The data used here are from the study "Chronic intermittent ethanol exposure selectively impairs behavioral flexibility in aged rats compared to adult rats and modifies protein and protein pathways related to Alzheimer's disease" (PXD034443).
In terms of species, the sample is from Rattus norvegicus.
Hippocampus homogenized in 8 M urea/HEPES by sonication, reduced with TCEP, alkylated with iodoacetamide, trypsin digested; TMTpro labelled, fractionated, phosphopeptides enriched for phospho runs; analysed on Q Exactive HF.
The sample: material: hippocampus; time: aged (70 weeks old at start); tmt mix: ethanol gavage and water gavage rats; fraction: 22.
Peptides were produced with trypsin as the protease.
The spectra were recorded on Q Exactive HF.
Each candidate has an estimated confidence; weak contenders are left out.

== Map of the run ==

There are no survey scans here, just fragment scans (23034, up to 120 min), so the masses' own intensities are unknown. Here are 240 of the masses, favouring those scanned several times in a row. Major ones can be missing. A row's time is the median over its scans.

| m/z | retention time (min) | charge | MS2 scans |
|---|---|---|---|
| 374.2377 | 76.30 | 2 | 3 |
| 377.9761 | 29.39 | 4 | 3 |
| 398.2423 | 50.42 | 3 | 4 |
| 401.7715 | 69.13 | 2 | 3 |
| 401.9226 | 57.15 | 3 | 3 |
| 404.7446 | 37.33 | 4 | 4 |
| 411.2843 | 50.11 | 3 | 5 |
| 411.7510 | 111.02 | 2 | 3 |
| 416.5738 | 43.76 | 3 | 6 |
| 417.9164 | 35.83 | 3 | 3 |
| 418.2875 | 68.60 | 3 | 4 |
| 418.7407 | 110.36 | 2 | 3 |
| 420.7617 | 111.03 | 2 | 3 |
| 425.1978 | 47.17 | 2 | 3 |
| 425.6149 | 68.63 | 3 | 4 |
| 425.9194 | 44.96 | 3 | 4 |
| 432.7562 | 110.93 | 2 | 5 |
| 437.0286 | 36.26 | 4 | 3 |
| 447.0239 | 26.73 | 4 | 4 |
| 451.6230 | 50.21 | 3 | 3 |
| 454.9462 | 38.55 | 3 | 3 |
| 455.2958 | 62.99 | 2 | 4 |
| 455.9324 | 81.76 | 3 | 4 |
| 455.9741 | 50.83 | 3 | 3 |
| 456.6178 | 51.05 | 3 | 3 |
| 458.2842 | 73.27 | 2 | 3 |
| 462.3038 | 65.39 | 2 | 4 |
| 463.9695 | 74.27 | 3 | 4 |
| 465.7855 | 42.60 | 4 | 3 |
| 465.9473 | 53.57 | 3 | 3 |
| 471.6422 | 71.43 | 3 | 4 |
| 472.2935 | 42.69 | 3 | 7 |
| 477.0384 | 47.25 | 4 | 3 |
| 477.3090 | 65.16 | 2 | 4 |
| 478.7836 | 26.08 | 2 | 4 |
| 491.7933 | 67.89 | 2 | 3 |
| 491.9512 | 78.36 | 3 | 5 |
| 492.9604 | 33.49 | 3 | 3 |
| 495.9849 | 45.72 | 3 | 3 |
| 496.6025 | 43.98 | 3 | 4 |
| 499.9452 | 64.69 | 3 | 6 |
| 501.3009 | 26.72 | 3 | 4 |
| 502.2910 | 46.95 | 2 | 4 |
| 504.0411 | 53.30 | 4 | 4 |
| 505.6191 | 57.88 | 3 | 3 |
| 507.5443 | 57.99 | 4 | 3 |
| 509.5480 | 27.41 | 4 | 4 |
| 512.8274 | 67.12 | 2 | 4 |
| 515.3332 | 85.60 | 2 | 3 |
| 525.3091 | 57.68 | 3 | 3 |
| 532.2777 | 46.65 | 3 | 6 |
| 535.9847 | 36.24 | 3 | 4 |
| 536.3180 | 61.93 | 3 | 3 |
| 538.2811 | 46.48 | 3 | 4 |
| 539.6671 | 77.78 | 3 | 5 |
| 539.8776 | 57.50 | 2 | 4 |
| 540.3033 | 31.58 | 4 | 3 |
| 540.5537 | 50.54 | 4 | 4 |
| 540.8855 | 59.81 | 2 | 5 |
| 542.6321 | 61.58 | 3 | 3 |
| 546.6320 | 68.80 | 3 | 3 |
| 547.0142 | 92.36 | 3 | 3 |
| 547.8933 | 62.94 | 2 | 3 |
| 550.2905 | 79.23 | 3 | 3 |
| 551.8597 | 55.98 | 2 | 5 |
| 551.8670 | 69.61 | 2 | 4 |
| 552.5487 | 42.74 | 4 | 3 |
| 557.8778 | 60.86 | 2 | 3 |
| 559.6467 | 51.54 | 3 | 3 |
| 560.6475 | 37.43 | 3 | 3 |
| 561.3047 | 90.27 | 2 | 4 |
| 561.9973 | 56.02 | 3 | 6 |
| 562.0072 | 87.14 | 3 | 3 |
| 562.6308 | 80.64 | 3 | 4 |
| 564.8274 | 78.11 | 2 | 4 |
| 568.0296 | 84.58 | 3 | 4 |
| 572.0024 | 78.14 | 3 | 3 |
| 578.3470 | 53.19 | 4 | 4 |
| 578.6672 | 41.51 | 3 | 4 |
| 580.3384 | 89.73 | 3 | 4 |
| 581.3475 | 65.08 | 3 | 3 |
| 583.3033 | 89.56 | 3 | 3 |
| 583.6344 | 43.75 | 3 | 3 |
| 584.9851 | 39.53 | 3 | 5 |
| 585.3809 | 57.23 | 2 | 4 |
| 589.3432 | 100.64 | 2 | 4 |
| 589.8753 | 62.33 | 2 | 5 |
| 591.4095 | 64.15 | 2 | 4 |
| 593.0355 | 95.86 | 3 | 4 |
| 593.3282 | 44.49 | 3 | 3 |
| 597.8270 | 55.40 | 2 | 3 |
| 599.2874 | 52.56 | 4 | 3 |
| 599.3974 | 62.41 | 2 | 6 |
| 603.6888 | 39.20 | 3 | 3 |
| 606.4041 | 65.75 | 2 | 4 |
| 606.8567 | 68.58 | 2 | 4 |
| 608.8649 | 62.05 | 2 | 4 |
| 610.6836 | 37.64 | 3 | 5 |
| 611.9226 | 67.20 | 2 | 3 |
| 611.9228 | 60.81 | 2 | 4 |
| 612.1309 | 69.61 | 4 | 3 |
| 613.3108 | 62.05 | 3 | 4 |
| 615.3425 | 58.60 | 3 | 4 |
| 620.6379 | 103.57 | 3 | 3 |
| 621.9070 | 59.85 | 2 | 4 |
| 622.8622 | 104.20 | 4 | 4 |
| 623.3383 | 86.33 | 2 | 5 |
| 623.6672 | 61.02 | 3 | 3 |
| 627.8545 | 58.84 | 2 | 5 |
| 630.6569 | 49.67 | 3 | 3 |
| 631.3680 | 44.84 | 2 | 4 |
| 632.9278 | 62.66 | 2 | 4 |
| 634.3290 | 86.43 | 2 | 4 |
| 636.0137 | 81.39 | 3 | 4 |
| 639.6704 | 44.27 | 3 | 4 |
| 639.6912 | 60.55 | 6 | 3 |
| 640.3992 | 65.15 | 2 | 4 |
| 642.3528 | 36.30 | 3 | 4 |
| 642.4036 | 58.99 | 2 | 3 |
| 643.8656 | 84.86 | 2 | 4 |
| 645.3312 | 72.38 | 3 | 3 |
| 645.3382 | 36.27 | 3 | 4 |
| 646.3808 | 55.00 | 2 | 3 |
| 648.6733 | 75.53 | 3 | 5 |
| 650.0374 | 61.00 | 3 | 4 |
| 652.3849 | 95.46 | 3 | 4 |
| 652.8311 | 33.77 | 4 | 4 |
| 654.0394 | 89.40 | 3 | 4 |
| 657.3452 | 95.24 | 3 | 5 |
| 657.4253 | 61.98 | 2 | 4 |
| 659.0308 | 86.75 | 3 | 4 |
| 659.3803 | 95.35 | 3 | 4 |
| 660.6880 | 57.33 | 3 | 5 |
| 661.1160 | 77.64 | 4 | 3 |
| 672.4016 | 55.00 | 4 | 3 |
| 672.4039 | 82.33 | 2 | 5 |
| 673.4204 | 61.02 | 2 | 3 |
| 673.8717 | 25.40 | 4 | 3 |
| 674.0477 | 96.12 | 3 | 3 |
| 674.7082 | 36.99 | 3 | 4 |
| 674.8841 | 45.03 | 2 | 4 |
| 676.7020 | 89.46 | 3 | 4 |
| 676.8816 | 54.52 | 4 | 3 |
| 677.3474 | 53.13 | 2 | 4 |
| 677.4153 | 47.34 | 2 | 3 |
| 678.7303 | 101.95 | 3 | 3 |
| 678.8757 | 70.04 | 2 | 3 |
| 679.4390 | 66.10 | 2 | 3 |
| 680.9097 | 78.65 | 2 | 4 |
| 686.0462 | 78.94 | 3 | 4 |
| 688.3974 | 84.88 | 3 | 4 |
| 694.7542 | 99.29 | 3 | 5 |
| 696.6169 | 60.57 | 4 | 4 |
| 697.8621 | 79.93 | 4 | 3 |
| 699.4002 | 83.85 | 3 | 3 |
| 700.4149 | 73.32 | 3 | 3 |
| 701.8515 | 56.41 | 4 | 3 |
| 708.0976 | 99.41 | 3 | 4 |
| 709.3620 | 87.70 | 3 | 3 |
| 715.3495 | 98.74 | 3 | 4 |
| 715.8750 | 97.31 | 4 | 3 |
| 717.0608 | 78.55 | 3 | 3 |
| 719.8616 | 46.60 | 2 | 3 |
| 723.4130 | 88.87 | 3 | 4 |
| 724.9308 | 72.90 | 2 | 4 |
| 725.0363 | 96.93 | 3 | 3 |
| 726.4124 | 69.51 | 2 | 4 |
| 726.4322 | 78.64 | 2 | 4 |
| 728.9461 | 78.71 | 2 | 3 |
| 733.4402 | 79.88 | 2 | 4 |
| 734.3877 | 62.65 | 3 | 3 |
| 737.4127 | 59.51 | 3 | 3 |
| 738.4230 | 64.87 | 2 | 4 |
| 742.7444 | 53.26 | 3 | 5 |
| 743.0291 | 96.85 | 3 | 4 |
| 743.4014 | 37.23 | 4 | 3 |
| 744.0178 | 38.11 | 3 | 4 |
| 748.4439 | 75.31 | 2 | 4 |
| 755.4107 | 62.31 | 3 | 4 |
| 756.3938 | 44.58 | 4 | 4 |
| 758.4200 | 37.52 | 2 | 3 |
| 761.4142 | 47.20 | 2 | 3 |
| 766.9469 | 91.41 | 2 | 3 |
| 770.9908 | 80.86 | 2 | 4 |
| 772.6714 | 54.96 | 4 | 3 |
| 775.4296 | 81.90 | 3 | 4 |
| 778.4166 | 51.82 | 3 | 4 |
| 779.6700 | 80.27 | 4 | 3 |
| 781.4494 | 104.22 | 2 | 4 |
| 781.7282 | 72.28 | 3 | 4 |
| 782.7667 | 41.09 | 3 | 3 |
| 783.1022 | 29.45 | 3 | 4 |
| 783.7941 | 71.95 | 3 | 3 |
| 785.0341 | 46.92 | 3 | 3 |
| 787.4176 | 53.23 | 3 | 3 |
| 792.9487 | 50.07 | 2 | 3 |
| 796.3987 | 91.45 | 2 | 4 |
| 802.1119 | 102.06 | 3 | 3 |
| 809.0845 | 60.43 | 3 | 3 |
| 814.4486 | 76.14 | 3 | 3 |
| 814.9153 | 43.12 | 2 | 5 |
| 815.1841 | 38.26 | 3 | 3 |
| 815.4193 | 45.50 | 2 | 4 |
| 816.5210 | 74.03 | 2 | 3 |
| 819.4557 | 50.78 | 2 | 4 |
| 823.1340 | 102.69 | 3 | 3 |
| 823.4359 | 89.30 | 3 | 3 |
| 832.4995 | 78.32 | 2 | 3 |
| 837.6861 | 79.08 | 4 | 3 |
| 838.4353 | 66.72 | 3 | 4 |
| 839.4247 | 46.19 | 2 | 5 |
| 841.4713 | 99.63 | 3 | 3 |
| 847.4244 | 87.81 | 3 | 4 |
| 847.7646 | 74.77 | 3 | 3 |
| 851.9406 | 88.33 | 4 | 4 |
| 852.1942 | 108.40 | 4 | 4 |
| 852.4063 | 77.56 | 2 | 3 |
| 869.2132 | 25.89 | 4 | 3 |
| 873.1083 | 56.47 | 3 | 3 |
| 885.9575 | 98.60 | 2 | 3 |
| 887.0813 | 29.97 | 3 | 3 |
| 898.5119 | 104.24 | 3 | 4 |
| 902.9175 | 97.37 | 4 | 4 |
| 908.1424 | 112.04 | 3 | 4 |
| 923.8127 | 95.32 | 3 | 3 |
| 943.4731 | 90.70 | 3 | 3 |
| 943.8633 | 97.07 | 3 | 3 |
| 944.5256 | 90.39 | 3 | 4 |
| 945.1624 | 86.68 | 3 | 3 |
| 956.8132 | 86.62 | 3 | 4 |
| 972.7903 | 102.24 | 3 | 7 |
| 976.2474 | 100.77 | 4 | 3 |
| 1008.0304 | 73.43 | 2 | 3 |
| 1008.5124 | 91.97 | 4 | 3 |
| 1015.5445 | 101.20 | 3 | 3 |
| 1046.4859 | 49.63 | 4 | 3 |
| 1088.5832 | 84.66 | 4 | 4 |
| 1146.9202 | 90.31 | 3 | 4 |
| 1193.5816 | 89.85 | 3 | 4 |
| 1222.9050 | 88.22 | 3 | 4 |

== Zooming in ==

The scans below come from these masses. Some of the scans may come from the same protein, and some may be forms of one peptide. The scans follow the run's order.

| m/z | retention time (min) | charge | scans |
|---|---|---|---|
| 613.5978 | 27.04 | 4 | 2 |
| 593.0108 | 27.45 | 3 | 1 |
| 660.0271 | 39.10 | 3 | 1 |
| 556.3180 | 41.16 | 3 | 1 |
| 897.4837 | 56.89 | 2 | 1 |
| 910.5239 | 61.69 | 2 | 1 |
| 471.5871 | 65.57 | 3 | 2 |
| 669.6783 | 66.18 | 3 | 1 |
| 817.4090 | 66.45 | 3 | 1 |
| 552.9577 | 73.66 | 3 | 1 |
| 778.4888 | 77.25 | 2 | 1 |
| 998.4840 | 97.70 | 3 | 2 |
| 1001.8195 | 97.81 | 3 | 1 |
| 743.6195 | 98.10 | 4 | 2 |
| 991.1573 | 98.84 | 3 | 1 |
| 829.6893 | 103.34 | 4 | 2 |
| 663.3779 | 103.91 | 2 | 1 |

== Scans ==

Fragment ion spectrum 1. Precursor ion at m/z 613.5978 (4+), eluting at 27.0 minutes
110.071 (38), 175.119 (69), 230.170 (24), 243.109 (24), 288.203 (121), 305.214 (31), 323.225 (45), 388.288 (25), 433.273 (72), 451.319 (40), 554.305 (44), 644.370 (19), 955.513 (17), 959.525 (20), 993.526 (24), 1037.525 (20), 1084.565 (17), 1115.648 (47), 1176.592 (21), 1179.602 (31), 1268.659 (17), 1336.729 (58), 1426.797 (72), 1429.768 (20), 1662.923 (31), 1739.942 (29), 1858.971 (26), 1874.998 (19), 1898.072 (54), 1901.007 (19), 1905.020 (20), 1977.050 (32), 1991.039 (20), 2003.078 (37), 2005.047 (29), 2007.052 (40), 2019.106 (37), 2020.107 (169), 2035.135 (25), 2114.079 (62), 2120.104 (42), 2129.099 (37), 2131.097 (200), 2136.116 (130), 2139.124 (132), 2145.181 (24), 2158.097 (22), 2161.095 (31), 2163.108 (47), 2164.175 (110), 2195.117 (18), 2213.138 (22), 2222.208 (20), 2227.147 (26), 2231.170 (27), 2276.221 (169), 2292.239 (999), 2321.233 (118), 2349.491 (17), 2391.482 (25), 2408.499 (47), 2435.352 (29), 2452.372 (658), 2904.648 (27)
Identified fragments:
* 288.20 = y_2
* 2164.18 = b_13
* 433.27 = b_1
* 1426.80 = y_9
* 175.12 = y_1
* 1336.73 = b_9
* 1898.07 = b_11
* 1115.65 = y_6
* 554.31 = y_4
* 110.07 = immonium H
* 2019.11 = y_14
* 305.21 = whole tag
* 1662.92 = y_11-NH3
* 2035.14 = b_12
* 1905.02 = y_13-NH3
* 644.37 = b_3
ID: (+304.21)-QPNQPRPVDK(+304.21)EHELR
Estimated confidence: 99%

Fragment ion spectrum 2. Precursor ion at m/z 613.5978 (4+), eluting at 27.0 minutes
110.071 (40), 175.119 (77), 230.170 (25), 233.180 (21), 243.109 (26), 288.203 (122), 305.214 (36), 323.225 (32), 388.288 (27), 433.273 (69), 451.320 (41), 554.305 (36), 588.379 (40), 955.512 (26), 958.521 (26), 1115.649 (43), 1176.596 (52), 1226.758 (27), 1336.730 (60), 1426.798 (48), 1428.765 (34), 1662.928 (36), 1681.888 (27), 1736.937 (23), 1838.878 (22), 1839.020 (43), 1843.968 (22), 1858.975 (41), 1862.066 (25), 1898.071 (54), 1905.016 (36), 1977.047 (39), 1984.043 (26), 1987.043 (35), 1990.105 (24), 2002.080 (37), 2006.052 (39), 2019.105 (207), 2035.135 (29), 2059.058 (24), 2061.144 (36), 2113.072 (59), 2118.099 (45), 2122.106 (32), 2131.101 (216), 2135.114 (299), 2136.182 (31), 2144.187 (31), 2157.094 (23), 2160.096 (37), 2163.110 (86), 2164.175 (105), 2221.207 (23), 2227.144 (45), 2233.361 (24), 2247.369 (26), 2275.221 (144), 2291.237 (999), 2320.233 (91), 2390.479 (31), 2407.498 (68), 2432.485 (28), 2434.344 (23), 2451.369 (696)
The same precursor as scan 1 and at about the same time. Shared peaks include scan 1's b_12, b_13, y_1, y_2, y_4, y_6, y_9 and y_14.
Identified fragments:
* 2451.37 = parent
* 2019.11 = y_14
* 288.20 = y_2
* 2164.18 = b_13
* 175.12 = y_1
* 433.27 = b_1
* 1336.73 = b_9
* 1898.07 = b_11
* 1426.80 = y_9
* 1115.65 = y_6
* 110.07 = immonium H
* 2002.08 = y_14-NH3
* 305.21 = whole tag
* 554.31 = y_4
* 1662.93 = y_11-NH3
* 1905.02 = y_13-NH3
* 2136.18 = a_13
* 2035.14 = b_12
ID: (+304.21)-QPNQPRPVDK(+304.21)EHELR
Estimated confidence: 99%

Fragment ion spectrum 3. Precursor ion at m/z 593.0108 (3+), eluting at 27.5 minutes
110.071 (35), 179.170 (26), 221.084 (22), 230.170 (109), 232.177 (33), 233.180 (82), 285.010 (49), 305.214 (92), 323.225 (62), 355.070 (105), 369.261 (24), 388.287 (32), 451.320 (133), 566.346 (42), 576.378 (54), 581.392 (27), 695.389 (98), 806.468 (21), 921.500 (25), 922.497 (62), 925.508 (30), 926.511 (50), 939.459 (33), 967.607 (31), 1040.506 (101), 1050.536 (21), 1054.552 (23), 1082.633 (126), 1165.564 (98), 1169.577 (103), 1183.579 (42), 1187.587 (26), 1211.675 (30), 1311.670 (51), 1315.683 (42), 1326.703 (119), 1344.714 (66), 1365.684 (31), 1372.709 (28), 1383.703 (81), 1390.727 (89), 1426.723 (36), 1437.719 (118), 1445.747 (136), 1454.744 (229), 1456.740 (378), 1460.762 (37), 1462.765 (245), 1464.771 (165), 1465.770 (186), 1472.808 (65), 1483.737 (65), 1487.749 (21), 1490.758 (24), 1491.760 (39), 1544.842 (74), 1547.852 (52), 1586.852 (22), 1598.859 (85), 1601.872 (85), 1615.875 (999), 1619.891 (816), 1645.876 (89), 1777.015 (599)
Identified fragments:
* 1777.02 = parent
* 451.32 = y_1
* 1082.63 = b_4
* 1326.70 = b_6
* 1040.51 = y_6
* 695.39 = y_3
* 305.21 = whole tag
* 566.35 = y_2
* 939.46 = y_5
* 967.61 = b_3
* 1211.68 = b_5
* 369.26 = b_1(2+)
ID: (+304.21)-K(+304.21)TEDEDK(+304.21)
Estimated confidence: 90%

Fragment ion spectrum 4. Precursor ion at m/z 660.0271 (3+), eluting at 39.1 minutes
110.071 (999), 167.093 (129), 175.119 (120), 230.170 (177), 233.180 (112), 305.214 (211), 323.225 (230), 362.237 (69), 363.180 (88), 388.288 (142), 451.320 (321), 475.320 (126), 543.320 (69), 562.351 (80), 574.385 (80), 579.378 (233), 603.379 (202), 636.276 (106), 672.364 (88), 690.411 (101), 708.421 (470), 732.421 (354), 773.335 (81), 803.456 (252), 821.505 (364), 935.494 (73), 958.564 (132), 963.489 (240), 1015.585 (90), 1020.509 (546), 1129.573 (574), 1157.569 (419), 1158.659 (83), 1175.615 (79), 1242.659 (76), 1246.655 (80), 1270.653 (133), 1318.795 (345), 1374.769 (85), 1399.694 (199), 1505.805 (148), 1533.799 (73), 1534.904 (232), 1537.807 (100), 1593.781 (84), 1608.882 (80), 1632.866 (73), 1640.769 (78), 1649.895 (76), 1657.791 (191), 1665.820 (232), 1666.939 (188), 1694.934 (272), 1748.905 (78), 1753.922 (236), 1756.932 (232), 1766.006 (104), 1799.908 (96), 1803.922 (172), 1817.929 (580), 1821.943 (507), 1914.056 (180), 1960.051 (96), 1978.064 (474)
Identified fragments:
* 110.07 = immonium H
* 1129.57 = a_8
* 1020.51 = b_7
* 1978.06 = parent
* 708.42 = y_3
* 1157.57 = b_8
* 821.51 = y_4
* 732.42 = b_4
* 451.32 = y_1
* 803.46 = b_5
* 963.49 = b_6
* 579.38 = y_2
* 305.21 = whole tag
* 603.38 = b_3
* 1399.69 = b_10
* 1270.65 = b_9
* 958.56 = y_5
* 475.32 = b_2
* 690.41 = y_3-H2O
* 1015.59 = y_6
* 562.35 = y_2-NH3
* 1246.66 = y_8
* 1175.62 = y_7
* 1242.66 = a_9
* 935.49 = a_6
* 362.24 = b_1
ID: (+304.21)-GLQEAC(+57.02)GHLEQK(+304.21)
Estimated confidence: 99%

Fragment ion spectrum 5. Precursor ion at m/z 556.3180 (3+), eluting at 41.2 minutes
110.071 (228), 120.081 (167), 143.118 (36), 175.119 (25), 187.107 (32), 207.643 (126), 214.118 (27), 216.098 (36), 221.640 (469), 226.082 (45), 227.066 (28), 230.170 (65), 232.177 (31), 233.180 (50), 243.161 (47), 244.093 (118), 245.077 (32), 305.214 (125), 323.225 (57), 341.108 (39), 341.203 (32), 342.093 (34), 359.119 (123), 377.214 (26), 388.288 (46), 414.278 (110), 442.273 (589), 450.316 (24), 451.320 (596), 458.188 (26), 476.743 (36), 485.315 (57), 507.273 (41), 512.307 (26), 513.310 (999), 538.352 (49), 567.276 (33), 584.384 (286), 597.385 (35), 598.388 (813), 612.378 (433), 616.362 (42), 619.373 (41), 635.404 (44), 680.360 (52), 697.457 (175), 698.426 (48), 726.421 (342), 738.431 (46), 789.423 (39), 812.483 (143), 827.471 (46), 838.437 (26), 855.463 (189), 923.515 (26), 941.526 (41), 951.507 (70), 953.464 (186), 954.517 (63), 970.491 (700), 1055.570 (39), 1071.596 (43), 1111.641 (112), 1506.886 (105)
Identified fragments:
* 513.31 = b_2
* 598.39 = y_2
* 970.49 = b_6
* 451.32 = y_1
* 442.27 = b_1
* 221.64 = b_1(2+)
* 612.38 = b_3
* 726.42 = b_4
* 584.38 = a_3
* 110.07 = immonium H
* 855.46 = b_5
* 953.46 = b_6-NH3
* 697.46 = y_3
* 120.08 = immonium F
* 812.48 = y_4
* 305.21 = whole tag
* 359.12 = NED internal
* 244.09 = NE internal
* 414.28 = a_1
* 485.32 = a_2
* 698.43 = a_4
* 827.47 = a_5
* 226.08 = NE-H2O internal
* 941.53 = y_5
* 341.11 = NED-H2O internal
* 1055.57 = y_6
* 216.10 = NE-CO internal
* 476.74 = b_6-H2O(2+)
* 245.08 = ED internal
* 227.07 = ED-H2O internal
* 214.12 = VN internal
* 838.44 = b_5-NH3
* 923.52 = y_5-H2O
* 458.19 = VNED internal
ID: (+304.21)-HAVNEDVFK(+304.21)
Estimated confidence: 99%

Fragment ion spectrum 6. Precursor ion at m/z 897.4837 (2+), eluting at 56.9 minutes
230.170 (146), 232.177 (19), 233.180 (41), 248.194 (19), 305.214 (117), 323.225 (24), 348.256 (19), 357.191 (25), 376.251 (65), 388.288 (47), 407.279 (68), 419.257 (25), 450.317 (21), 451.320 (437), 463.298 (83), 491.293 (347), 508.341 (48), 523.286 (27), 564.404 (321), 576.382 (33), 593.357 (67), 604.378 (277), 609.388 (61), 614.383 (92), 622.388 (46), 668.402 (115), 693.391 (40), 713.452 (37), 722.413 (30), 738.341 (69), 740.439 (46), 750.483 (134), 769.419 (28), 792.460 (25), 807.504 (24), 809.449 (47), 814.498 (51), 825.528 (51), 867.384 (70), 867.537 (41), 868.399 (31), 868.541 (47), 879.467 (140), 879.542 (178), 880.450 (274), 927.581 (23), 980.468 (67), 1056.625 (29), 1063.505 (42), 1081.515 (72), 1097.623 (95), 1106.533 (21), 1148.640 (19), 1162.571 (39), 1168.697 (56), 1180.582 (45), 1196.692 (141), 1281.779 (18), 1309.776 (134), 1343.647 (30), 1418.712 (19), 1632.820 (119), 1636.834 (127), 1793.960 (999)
Identified fragments:
* 1793.96 = parent
* 451.32 = y_1
* 305.21 = whole tag
* 614.38 = y_2
* 1081.52 = b_7
* 867.38 = b_5
* 738.34 = b_4
* 980.47 = b_6
* 376.25 = b_1
* 814.50 = y_4
* 1180.58 = b_8
* 1063.51 = b_7-H2O
* 1162.57 = b_8-H2O
* 713.45 = y_3
* 1343.65 = b_9
* 1056.63 = y_6
* 927.58 = y_5
* 1418.71 = y_9
* 348.26 = a_1
ID: (+304.21)-AC(+57.02)SDELTVYK(+304.21)
Estimated confidence: 99%

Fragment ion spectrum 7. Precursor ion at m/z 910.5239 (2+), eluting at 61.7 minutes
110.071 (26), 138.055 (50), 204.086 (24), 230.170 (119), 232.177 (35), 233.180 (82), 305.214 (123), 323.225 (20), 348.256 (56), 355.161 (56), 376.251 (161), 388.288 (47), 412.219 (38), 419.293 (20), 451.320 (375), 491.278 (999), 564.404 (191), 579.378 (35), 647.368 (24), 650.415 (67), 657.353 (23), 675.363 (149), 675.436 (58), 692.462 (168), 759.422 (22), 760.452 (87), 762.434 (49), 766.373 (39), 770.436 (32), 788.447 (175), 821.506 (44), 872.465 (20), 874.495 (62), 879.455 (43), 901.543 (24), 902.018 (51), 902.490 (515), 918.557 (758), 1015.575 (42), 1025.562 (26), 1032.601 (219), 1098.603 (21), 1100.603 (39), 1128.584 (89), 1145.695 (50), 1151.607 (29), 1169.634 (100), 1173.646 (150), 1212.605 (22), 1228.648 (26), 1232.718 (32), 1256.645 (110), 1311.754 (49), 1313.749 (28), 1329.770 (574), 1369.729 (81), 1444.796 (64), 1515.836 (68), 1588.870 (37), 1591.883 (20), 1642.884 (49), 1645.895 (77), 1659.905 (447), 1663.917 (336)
Identified fragments:
* 491.28 = b_2
* 918.56 = y_5
* 1329.77 = y_9
* 902.49 = b_6
* 451.32 = y_1
* 1032.60 = y_6
* 564.40 = y_2
* 788.45 = b_5
* 692.46 = y_3
* 376.25 = b_1
* 675.36 = b_4
* 305.21 = whole tag
* 1256.65 = b_9
* 1128.58 = b_8
* 760.45 = a_5
* 1369.73 = b_10
* 1444.80 = y_10
* 874.50 = a_6
* 675.44 = y_3-NH3
* 348.26 = a_1
* 355.16 = PEQ internal
* 902.02 = parent-NH3(2+)
* 1145.70 = y_7
* 1311.75 = y_9-H2O
* 821.51 = y_4
* 1015.58 = y_6-NH3
* 412.22 = PSLN internal
* 1232.72 = y_8
* 770.44 = b_5-H2O
* 1228.65 = a_9
* 647.37 = a_4
* 657.35 = b_4-H2O
ID: (+304.21)-ADPSLNPEQLK(+304.21)
Estimated confidence: 99%

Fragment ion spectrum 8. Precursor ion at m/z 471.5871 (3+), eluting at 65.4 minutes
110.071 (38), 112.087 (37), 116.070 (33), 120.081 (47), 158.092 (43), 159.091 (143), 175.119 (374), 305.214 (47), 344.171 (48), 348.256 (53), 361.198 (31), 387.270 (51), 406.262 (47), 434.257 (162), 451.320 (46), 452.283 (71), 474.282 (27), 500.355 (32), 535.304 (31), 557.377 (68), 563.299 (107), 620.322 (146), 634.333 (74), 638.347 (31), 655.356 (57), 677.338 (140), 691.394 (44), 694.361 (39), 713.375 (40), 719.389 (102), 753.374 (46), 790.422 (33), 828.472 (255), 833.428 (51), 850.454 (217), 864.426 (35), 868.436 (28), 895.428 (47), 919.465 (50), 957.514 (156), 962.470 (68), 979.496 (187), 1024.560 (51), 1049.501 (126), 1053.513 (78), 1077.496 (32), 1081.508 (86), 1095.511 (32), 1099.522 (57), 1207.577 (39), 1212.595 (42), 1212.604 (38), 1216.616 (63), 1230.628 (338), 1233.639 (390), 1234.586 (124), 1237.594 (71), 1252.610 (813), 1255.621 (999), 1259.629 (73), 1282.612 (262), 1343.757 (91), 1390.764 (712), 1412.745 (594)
Identified fragments: none
ID: unidentified

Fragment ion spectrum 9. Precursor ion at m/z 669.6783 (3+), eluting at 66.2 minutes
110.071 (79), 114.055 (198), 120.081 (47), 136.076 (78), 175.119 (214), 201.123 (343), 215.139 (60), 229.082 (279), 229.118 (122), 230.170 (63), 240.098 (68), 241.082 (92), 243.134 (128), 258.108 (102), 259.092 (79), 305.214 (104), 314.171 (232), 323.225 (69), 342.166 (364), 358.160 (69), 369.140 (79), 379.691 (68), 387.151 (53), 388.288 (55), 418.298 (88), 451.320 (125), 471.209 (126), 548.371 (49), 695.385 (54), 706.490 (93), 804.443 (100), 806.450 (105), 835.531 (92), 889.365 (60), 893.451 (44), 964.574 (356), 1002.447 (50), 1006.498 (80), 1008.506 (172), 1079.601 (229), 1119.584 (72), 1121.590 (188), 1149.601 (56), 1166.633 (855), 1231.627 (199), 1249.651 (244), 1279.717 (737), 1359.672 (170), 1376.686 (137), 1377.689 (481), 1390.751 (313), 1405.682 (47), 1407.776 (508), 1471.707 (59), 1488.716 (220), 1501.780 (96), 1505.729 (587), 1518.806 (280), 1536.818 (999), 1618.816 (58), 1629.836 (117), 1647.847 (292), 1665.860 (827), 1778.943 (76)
Identified fragments:
* 1536.82 = y_10
* 1166.63 = y_7
* 1665.86 = y_11
* 1279.72 = y_8
* 1407.78 = y_9
* 342.17 = b_3
* 964.57 = y_5
* 201.12 = LS internal
* 1390.75 = y_9-NH3
* 1647.85 = y_11-H2O
* 1518.81 = y_10-H2O
* 229.08 = b_2
* 314.17 = a_3
* 1079.60 = y_6
* 175.12 = y_1
* 114.06 = b_1
* 243.13 = LE internal
* 471.21 = b_4
* 229.12 = DL internal
* 305.21 = whole tag
* 258.11 = EQ internal
* 706.49 = y_3
* 241.08 = EE-H2O internal
* 835.53 = y_4
* 369.14 = EEQ-H2O internal
* 259.09 = EE internal
* 1778.94 = y_12
* 358.16 = DLE internal
* 240.10 = EQ-H2O internal
* 215.14 = LE-CO internal
* 1149.60 = y_7-NH3
* 695.39 = y_9-H2O(2+)
* 387.15 = EEQ internal
ID: (+42.01)-ADLEEQLSDEEK(+304.21)VR
Estimated confidence: 99%

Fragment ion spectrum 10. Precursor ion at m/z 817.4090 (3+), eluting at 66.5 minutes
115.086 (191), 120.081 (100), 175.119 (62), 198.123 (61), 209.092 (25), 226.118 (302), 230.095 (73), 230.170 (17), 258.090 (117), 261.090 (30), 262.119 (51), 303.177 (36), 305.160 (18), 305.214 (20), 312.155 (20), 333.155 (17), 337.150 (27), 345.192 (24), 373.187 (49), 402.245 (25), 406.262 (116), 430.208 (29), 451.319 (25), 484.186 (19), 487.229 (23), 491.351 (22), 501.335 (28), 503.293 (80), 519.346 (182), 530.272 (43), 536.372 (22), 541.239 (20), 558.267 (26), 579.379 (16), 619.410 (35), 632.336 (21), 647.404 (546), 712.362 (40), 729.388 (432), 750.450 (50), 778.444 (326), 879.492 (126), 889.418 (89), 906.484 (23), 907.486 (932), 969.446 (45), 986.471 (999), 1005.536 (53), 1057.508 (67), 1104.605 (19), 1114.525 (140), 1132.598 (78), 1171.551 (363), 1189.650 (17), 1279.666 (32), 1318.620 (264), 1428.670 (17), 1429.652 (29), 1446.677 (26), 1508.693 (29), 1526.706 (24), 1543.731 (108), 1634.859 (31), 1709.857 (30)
Identified fragments:
* 986.47 = y_8
* 907.49 = b_5
* 647.40 = b_3
* 729.39 = y_6
* 1171.55 = y_11
* 778.44 = b_4
* 226.12 = PQ internal
* 1318.62 = y_12
* 519.35 = b_2
* 1114.53 = y_10
* 879.49 = a_5
* 258.09 = PC(+57.02) internal
* 406.26 = b_1
* 1543.73 = y_14
* 120.08 = immonium F
* 889.42 = y_7
* 503.29 = y_4
* 1132.60 = b_7
* 230.10 = PC(+57.02)-CO internal
* 1057.51 = y_9
* 175.12 = y_1
* 198.12 = PQ-CO internal
* 262.12 = FGG internal
* 750.45 = a_4
* 373.19 = PQF internal
* 969.45 = y_8-NH3
* 712.36 = y_6-NH3
* 303.18 = y_2
* 619.41 = a_3
* 1279.67 = b_8
* 261.09 = ME internal
* 1429.65 = y_13-NH3
* 430.21 = PQFG internal
* 501.34 = b_2-H2O
* 1446.68 = y_13
* 558.27 = PQFGGA internal
* 402.25 = y_3
* 1526.71 = y_14-NH3
* 487.23 = PQFGG internal
* 491.35 = a_2
* 632.34 = y_5
* 305.21 = whole tag
* 484.19 = PC(+57.02)PE internal
* 1104.61 = a_7
* 333.16 = QFG internal
* 1428.67 = y_13-H2O
ID: (+304.21)-TIQMEPQFGGAPC(+57.02)PETVQR
Estimated confidence: 99%

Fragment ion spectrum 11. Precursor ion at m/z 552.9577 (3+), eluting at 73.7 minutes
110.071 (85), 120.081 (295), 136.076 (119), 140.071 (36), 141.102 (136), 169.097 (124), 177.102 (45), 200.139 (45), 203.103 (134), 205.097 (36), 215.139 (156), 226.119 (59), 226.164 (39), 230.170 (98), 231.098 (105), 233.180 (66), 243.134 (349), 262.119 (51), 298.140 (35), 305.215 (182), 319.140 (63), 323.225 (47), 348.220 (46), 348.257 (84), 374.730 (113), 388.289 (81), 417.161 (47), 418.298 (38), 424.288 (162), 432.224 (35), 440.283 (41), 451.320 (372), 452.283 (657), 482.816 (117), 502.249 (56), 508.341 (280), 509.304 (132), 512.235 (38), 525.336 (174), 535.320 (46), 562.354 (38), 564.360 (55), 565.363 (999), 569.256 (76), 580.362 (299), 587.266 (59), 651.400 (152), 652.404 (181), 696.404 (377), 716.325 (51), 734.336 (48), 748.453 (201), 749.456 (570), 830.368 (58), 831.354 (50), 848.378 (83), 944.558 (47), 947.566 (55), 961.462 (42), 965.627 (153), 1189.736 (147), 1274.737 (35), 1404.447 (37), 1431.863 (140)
Identified fragments:
* 565.36 = y_3
* 696.40 = y_4
* 451.32 = y_1
* 120.08 = immonium F
* 508.34 = y_2
* 305.22 = whole tag
* 203.10 = a_2
* 231.10 = b_2
* 848.38 = b_8
* 569.26 = b_6-H2O
* 319.14 = GFN internal
* 587.27 = b_6
* 830.37 = b_8-H2O
* 716.33 = b_7-H2O
* 831.35 = b_8-NH3
* 734.34 = b_7
* 417.16 = b_4
* 961.46 = b_9
* 226.16 = y_1(2+)
* 512.24 = b_5-H2O
* 432.22 = LGFN internal
ID: TEEGLGFNIMGGK(+304.21)
Estimated confidence: 99%

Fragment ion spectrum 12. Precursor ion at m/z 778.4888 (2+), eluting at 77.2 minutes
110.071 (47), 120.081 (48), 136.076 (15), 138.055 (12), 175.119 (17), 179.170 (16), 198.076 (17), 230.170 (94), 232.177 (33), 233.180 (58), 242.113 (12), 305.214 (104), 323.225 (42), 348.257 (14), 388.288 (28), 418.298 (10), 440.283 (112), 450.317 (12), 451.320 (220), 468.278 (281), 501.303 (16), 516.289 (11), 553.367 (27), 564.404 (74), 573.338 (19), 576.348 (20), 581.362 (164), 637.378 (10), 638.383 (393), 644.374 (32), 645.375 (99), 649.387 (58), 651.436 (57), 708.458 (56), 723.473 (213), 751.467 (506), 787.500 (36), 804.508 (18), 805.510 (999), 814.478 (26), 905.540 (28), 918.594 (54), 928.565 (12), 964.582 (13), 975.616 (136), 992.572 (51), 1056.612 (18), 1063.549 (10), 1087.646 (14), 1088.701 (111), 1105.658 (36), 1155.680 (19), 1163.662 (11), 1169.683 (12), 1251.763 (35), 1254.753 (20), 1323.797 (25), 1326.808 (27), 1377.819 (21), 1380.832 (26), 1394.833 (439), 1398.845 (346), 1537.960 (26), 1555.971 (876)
Identified fragments:
* 805.51 = y_5
* 1555.97 = parent
* 751.47 = b_4
* 638.38 = b_3
* 468.28 = b_1
* 451.32 = y_1
* 723.47 = a_4
* 581.36 = b_2
* 975.62 = y_7
* 440.28 = a_1
* 1088.70 = y_8
* 305.21 = whole tag
* 564.40 = y_2
* 651.44 = y_3
* 708.46 = y_4
* 918.59 = y_6
* 992.57 = b_7
* 787.50 = y_5-H2O
* 1105.66 = b_8
* 905.54 = b_6
* 553.37 = a_2
* 136.08 = immonium Y
* 1087.65 = b_8-H2O
* 964.58 = a_7
* 242.11 = PGS internal
ID: (+304.21)-YLGLPGSLK(+304.21)
Estimated confidence: 99%

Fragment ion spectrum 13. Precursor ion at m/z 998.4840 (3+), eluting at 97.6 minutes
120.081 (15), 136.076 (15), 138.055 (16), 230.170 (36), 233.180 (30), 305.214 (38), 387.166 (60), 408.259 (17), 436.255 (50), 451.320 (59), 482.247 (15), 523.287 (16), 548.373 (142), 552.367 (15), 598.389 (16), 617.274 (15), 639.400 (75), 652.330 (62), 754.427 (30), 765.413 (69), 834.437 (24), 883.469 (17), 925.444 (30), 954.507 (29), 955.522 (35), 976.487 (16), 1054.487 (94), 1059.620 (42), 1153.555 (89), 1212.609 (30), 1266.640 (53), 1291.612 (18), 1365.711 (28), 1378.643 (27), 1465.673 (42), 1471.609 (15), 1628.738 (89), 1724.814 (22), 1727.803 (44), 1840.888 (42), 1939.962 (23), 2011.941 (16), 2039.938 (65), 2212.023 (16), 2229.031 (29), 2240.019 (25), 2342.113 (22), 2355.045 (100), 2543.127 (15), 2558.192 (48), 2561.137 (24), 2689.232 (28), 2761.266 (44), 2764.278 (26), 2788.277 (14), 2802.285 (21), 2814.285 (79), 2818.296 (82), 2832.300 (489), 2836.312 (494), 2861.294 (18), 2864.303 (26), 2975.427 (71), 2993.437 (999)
Identified fragments:
* 2993.44 = parent
* 2355.05 = b_17
* 1054.49 = b_6
* 1153.56 = b_7
* 1628.74 = y_11
* 639.40 = y_3
* 765.41 = b_4
* 2039.94 = b_14
* 652.33 = b_3
* 451.32 = y_1
* 1266.64 = b_8
* 436.26 = b_1
* 2558.19 = y_19
* 1727.80 = y_12
* 1840.89 = y_13
* 1465.67 = y_10
* 305.21 = whole tag
* 925.44 = b_5
* 754.43 = y_4
* 2229.03 = y_16
* 954.51 = y_6
* 1365.71 = b_9
* 1378.64 = y_9
* 2240.02 = b_16
* 1939.96 = y_14
* 2342.11 = y_17
* 1291.61 = y_8
* 408.26 = a_1
* 883.47 = y_5
* 523.29 = b_2
* 2011.94 = a_14
* 2212.02 = y_16-NH3
* 2543.13 = b_19
* 552.37 = y_2
* 136.08 = immonium Y
ID: (+304.21)-MSEIC(+57.02)EVLVYSSWEAEDSTK(+304.21) with a sodium ion in place of a proton (+21.982 Da) (unlocalised)
Estimated confidence: 90%

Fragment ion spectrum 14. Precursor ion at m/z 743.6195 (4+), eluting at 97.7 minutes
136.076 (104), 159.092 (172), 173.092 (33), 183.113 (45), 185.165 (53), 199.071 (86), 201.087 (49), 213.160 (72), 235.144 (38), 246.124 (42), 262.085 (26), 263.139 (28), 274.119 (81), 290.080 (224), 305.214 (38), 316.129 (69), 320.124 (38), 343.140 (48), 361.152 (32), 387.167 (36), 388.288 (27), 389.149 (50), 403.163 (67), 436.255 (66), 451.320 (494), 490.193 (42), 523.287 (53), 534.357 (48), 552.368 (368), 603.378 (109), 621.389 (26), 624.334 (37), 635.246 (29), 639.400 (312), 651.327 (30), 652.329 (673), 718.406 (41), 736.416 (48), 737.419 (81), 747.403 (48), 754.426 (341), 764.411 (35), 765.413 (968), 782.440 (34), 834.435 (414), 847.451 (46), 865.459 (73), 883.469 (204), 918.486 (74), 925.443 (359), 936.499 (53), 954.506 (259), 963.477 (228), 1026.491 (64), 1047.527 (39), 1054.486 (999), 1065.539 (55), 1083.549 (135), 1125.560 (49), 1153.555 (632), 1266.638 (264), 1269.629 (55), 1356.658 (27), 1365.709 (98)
Relative to scan 13, this peptide measures about 21.98 Da lighter. Shared peaks include that scan's b_8, b_9, y_1, y_2, y_3, y_4, y_5 and y_6. Shifted by that mass: scan 13's y_8 to 1269.63, y_9 to 1356.66.
Identified fragments:
* 1054.49 = b_6
* 765.41 = b_4
* 652.33 = b_3
* 1153.56 = b_7
* 451.32 = y_1
* 552.37 = y_2
* 925.44 = b_5
* 754.43 = y_4
* 639.40 = y_3
* 1266.64 = b_8
* 954.51 = y_6
* 290.08 = C(+57.02)E internal
* 883.47 = y_5
* 159.09 = immonium W
* 1083.55 = y_7
* 136.08 = immonium Y
* 1365.71 = b_9
* 274.12 = SW internal
* 737.42 = a_4
* 865.46 = y_5-H2O
* 213.16 = VL internal
* 316.13 = WE internal
* 403.16 = EIC(+57.02) internal
* 436.26 = b_1
* 1026.49 = a_6
* 1065.54 = y_7-H2O
* 1269.63 = y_8
* 185.17 = VL-CO internal
* 523.29 = b_2
* 936.50 = y_6-H2O
* 389.15 = C(+57.02)EV internal
* 1125.56 = a_7
* 201.09 = EA internal
* 534.36 = y_2-H2O
* 736.42 = y_4-H2O
* 343.14 = SSW-H2O internal
* 747.40 = b_4-H2O
* 490.19 = SEIC(+57.02) internal
* 246.12 = SW-CO internal
* 235.14 = VY-CO internal
* 305.21 = whole tag
* 624.33 = a_3
* 387.17 = WEA internal
* 173.09 = EA-CO internal
* 361.15 = SSW internal
* 263.14 = VY internal
* 1356.66 = y_9
* 621.39 = y_3-H2O
* 262.09 = C(+57.02)E-CO internal
ID: (+304.21)-MSEIC(+57.02)EVLVYSSWEAEDSTK(+304.21)
Estimated confidence: 99%

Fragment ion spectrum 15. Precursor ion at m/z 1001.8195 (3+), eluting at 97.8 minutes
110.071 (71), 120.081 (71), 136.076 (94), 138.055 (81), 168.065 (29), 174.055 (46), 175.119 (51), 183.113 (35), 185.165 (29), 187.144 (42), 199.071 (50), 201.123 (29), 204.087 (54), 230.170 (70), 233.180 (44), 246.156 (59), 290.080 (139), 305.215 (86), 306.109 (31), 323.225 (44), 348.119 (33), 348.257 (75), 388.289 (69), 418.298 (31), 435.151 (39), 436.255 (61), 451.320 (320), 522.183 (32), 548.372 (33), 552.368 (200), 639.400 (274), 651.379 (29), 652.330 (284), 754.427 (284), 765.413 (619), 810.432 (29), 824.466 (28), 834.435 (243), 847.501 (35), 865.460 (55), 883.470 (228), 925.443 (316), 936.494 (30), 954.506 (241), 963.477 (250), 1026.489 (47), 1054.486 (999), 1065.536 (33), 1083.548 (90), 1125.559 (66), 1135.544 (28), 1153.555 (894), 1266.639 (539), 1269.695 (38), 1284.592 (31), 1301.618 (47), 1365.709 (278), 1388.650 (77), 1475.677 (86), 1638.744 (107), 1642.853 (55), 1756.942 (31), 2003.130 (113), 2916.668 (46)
Compared with scan 14, the neutral mass is about 31.99 Da heavier. The peaks in common include scan 14's b_9, y_1, y_2, y_3, y_4, y_5, y_6 and y_7. Shifted by that mass: that scan's y_8 to 1301.62, y_9 to 1388.65.
Identified fragments:
* 1054.49 = b_6
* 1153.56 = b_7
* 765.41 = b_4
* 1266.64 = b_8
* 451.32 = y_1
* 925.44 = b_5
* 652.33 = b_3
* 754.43 = y_4
* 1365.71 = b_9
* 639.40 = y_3
* 954.51 = y_6
* 883.47 = y_5
* 552.37 = y_2
* 290.08 = C(+57.02)E internal
* 1638.74 = y_11
* 136.08 = immonium Y
* 1083.55 = y_7
* 1475.68 = y_10
* 305.22 = whole tag
* 1388.65 = y_9
* 1125.56 = a_7
* 436.26 = b_1
* 865.46 = y_5-H2O
* 1026.49 = a_6
* 1301.62 = y_8
* 435.15 = SW(+31.99)E internal
* 1065.54 = y_7-H2O
* 348.12 = W(+31.99)E internal
* 522.18 = SSW(+31.99)E internal
* 306.11 = SW(+31.99) internal
* 1284.59 = y_19(2+)
* 936.49 = y_6-H2O
* 1135.54 = b_7-H2O
ID: (+304.21)-MSEIC(+57.02)EVLVYSSW(+31.99)EAEDSTK(+304.21)
Estimated confidence: 90%

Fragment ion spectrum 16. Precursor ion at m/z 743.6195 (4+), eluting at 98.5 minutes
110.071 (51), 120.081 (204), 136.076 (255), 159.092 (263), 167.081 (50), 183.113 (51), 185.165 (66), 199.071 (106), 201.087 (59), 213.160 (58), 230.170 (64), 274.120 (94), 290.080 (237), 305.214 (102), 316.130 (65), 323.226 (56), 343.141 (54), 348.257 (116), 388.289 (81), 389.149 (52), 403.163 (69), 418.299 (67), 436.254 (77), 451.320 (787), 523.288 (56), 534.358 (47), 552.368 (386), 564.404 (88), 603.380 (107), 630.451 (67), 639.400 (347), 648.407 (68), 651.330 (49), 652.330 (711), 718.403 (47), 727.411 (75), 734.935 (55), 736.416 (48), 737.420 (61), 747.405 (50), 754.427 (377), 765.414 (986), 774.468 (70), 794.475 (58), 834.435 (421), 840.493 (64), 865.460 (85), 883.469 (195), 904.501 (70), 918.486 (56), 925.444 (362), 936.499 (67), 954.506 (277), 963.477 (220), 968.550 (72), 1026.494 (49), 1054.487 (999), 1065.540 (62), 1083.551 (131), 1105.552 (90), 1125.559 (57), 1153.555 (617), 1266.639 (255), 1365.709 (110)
Same precursor as scan 14. Recurring here: that scan's b_9, y_1, y_2, y_3, y_4, y_5, y_6 and y_7.
Identified fragments:
* 1054.49 = b_6
* 765.41 = b_4
* 451.32 = y_1
* 652.33 = b_3
* 1153.56 = b_7
* 552.37 = y_2
* 754.43 = y_4
* 925.44 = b_5
* 639.40 = y_3
* 954.51 = y_6
* 159.09 = immonium W
* 1266.64 = b_8
* 136.08 = immonium Y
* 290.08 = C(+57.02)E internal
* 883.47 = y_5
* 1083.55 = y_7
* 1365.71 = b_9
* 305.21 = whole tag
* 274.12 = IC(+57.02) internal
* 865.46 = y_5-H2O
* 436.25 = b_1
* 403.16 = EIC(+57.02) internal
* 936.50 = y_6-H2O
* 185.17 = VL-CO internal
* 316.13 = WE internal
* 1065.54 = y_7-H2O
* 737.42 = a_4
* 201.09 = EA internal
* 213.16 = VL internal
* 1125.56 = a_7
* 523.29 = b_2
* 389.15 = C(+57.02)EV internal
* 747.41 = b_4-H2O
* 1026.49 = a_6
* 736.42 = y_4-H2O
* 534.36 = y_2-H2O
ID: (+304.21)-MSEIC(+57.02)EVLVYSSWEAEDSTK(+304.21)
Estimated confidence: 99%

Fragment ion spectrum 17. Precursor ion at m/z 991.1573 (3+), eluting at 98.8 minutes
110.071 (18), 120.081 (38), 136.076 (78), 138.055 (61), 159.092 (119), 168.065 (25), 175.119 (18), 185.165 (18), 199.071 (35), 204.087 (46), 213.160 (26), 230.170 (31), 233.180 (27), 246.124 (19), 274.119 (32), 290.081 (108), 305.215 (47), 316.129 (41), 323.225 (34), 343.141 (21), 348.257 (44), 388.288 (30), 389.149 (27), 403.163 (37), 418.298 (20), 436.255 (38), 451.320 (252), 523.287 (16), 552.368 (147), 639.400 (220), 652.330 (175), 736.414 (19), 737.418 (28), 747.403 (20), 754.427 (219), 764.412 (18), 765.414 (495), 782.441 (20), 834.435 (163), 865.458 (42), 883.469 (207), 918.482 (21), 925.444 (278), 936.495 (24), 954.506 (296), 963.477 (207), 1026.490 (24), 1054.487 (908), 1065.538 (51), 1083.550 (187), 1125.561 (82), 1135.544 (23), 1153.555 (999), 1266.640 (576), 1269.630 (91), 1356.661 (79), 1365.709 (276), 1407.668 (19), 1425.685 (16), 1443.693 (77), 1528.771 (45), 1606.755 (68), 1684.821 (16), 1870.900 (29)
Same neutral mass as scan 14, in a different charge state. The peaks in common include that scan's y_2, y_3, y_4, y_5, y_6, y_7, y_8 and y_9.
Identified fragments:
* 1153.56 = b_7
* 1054.49 = b_6
* 1266.64 = b_8
* 765.41 = b_4
* 954.51 = y_6
* 925.44 = b_5
* 1365.71 = b_9
* 451.32 = y_1
* 639.40 = y_3
* 754.43 = y_4
* 883.47 = y_5
* 1083.55 = y_7
* 652.33 = b_3
* 552.37 = y_2
* 159.09 = immonium W
* 290.08 = C(+57.02)E internal
* 1269.63 = y_8
* 1125.56 = a_7
* 1356.66 = y_9
* 136.08 = immonium Y
* 1443.69 = y_10
* 1606.76 = y_11
* 1065.54 = y_7-H2O
* 305.22 = whole tag
* 1528.77 = b_10
* 865.46 = y_5-H2O
* 316.13 = WE internal
* 436.26 = b_1
* 403.16 = EIC(+57.02) internal
* 274.12 = SW internal
* 1870.90 = b_13-H2O
* 737.42 = a_4
* 389.15 = C(+57.02)EV internal
* 213.16 = VL internal
* 1026.49 = a_6
* 936.50 = y_6-H2O
* 1135.54 = b_7-H2O
* 747.40 = b_4-H2O
* 736.41 = y_4-H2O
* 246.12 = SW-CO internal
* 185.17 = VL-CO internal
* 1684.82 = b_12-H2O
* 523.29 = b_2
* 1425.69 = y_10-H2O
ID: (+304.21)-MSEIC(+57.02)EVLVYSSWEAEDSTK(+304.21)
Estimated confidence: 99%

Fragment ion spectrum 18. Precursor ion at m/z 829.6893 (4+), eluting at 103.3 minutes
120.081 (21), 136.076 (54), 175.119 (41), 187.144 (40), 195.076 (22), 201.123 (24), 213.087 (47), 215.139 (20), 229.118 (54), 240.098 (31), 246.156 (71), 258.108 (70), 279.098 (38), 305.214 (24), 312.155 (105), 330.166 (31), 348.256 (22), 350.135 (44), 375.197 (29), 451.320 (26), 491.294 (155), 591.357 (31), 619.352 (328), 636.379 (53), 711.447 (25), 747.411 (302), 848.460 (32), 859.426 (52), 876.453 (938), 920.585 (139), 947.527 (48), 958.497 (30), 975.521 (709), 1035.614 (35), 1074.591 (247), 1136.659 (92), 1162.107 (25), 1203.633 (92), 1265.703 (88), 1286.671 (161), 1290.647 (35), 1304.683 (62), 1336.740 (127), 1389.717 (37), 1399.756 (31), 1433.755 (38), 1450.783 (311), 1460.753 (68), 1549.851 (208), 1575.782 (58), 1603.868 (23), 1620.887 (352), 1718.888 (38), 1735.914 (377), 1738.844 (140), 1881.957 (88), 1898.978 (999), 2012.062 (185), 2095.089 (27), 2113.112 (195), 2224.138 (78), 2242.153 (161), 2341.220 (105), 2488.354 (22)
Identified fragments:
* 1898.98 = y_14
* 876.45 = b_4
* 975.52 = b_5
* 1735.91 = y_13
* 1620.89 = y_12
* 619.35 = b_2
* 1450.78 = y_10
* 747.41 = b_3
* 1074.59 = b_6
* 1549.85 = y_11
* 2113.11 = y_16
* 2012.06 = y_15
* 2242.15 = y_17
* 1286.67 = b_8-H2O
* 491.29 = b_1
* 920.59 = y_5
* 1336.74 = y_9
* 312.16 = VET-H2O internal
* 2341.22 = y_18
* 1203.63 = b_7
* 1136.66 = y_7
* 1265.70 = y_8
* 1881.96 = y_14-NH3
* 2224.14 = y_17-H2O
* 246.16 = y_2
* 258.11 = QE internal
* 1304.68 = b_8
* 136.08 = immonium Y
* 229.12 = EV internal
* 859.43 = b_4-NH3
* 947.53 = a_5
* 350.14 = YDA internal
* 175.12 = y_1
* 187.14 = TI-CO internal
* 1433.76 = y_10-NH3
* 1718.89 = y_13-NH3
* 279.10 = YD internal
* 1035.61 = y_6
* 848.46 = a_4
* 330.17 = VET internal
* 240.10 = QE-H2O internal
* 1399.76 = b_9-H2O
* 591.36 = a_2
* 958.50 = b_5-NH3
* 375.20 = y_3
* 2095.09 = y_16-H2O
* 1162.11 = y_18-H2O(2+)
* 305.21 = whole tag
* 201.12 = EV-CO internal
* 1603.87 = y_12-NH3
* 215.14 = TI internal
ID: (+304.21)-WQQEVVETIYDAVNAETDK(+304.21)IEAR
Estimated confidence: 99%

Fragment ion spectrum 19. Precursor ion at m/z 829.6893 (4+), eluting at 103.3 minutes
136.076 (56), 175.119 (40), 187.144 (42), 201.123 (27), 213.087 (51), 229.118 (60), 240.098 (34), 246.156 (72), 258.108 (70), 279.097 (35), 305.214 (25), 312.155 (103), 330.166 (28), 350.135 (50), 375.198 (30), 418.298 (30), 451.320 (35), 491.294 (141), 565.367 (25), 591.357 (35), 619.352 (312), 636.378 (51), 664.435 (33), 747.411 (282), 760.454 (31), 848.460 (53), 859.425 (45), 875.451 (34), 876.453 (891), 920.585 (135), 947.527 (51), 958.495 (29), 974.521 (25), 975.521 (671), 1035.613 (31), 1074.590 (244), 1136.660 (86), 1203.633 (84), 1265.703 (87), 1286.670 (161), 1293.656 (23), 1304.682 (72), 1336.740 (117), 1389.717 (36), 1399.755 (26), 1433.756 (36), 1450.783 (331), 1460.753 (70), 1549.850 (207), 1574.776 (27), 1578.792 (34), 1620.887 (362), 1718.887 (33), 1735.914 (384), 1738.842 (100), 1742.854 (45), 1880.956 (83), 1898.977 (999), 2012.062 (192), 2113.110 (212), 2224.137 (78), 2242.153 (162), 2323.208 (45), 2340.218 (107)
The same precursor as scan 18 and at about the same time. The peaks in common include scan 18's y_10, y_11, y_12, y_13, y_14, y_15, y_16 and y_17.
Identified fragments:
* 1898.98 = y_14
* 876.45 = b_4
* 975.52 = b_5
* 1735.91 = y_13
* 1620.89 = y_12
* 1450.78 = y_10
* 619.35 = b_2
* 747.41 = b_3
* 1074.59 = b_6
* 2113.11 = y_16
* 1549.85 = y_11
* 2012.06 = y_15
* 2242.15 = y_17
* 1286.67 = b_8-H2O
* 491.29 = b_1
* 920.59 = y_5
* 1336.74 = y_9
* 312.16 = VET-H2O internal
* 1265.70 = y_8
* 1136.66 = y_7
* 1203.63 = b_7
* 1880.96 = y_14-H2O
* 2224.14 = y_17-H2O
* 246.16 = y_2
* 1304.68 = b_8
* 258.11 = QE internal
* 229.12 = EV internal
* 136.08 = immonium Y
* 848.46 = a_4
* 947.53 = a_5
* 350.14 = YDA internal
* 2323.21 = y_18-H2O
* 859.43 = b_4-NH3
* 175.12 = y_1
* 1433.76 = y_10-NH3
* 279.10 = YD internal
* 591.36 = a_2
* 240.10 = QE-H2O internal
* 1718.89 = y_13-NH3
* 1035.61 = y_6
* 375.20 = y_3
* 958.50 = b_5-NH3
* 330.17 = VET internal
* 201.12 = EV-CO internal
* 1399.76 = b_9-H2O
* 305.21 = whole tag
ID: (+304.21)-WQQEVVETIYDAVNAETDK(+304.21)IEAR
Estimated confidence: 99%

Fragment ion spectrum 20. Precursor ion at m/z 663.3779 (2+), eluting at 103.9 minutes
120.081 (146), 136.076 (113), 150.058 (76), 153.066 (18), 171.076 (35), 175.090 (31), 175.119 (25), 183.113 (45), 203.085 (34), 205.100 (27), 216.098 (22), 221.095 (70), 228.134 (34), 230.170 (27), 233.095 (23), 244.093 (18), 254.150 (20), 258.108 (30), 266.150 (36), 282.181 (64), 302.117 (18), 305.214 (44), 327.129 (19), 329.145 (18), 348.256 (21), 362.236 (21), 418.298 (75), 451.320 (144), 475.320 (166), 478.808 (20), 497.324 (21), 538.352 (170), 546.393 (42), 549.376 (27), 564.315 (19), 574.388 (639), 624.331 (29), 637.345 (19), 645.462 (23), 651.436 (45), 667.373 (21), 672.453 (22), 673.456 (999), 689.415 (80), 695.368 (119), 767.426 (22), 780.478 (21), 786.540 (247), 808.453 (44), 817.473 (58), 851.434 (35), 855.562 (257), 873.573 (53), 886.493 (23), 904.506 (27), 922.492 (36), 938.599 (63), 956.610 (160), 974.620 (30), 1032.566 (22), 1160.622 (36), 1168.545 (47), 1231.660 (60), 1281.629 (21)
Identified fragments:
* 673.46 = b_4
* 574.39 = b_3
* 855.56 = b_6-H2O
* 786.54 = b_5
* 475.32 = b_2
* 956.61 = b_7-H2O
* 150.06 = y_1
* 418.30 = b_1
* 221.10 = y_2
* 873.57 = b_6
* 305.21 = whole tag
* 546.39 = a_3
* 851.43 = y_8
* 203.09 = y_2-H2O
* 974.62 = b_7
* 205.10 = TM-CO internal
* 645.46 = a_4
* 233.10 = TM internal
ID: (+304.21)-IGVVLSTMAM
Estimated confidence: 99%

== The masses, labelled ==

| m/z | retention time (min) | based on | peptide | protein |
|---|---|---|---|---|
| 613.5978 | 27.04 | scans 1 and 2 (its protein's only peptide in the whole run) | (+304.21)-QPNQPRPVDK(+304.21)EHELR | Rbm6 (rests on one peptide) |
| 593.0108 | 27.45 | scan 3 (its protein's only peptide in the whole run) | (+304.21)-K(+304.21)TEDEDK(+304.21) | Cdc37l1 (rests on one peptide) |
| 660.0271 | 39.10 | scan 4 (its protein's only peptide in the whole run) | (+304.21)-GLQEAC(+57.02)GHLEQK(+304.21) | Crocc2 (rests on one peptide) |
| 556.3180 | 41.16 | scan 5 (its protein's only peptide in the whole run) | (+304.21)-HAVNEDVFK(+304.21) | Safb2 (rests on one peptide) |
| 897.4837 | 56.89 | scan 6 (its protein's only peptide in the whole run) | (+304.21)-AC(+57.02)SDELTVYK(+304.21) | Sorl1 (rests on one peptide) |
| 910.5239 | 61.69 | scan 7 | (+304.21)-ADPSLNPEQLK(+304.21) | Pacsin2 |
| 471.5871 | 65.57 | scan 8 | not assigned | - |
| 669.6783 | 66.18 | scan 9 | (+42.01)-ADLEEQLSDEEK(+304.21)VR | Capza2 |
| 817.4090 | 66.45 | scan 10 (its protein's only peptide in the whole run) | (+304.21)-TIQMEPQFGGAPC(+57.02)PETVQR | Spon1 (rests on one peptide) |
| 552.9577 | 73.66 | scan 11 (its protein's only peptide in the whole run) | TEEGLGFNIMGGK(+304.21) | Lin7c (rests on one peptide) |
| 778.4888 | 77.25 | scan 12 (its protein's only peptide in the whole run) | (+304.21)-YLGLPGSLK(+304.21) | Mogs (rests on one peptide) |
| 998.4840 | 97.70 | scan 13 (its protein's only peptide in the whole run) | (+304.21)-MSEIC(+57.02)EVLVYSSWEAEDSTK(+304.21), carrying a sodium ion in place of a proton (+21.982 Da) at an undetermined site | Ndufa10 (rests on one peptide) |
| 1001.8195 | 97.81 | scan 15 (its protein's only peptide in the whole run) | (+304.21)-MSEIC(+57.02)EVLVYSSW(+31.99)EAEDSTK(+304.21) | Ndufa10 (rests on one peptide) |
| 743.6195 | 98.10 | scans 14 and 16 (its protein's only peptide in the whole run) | (+304.21)-MSEIC(+57.02)EVLVYSSWEAEDSTK(+304.21) | Ndufa10 (rests on one peptide) |
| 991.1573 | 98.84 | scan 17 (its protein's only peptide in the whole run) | (+304.21)-MSEIC(+57.02)EVLVYSSWEAEDSTK(+304.21) | Ndufa10 (rests on one peptide) |
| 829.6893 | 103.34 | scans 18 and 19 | (+304.21)-WQQEVVETIYDAVNAETDK(+304.21)IEAR | Grk3 |
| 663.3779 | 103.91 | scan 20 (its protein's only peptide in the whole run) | (+304.21)-IGVVLSTMAM | Olfm1 (rests on one peptide) |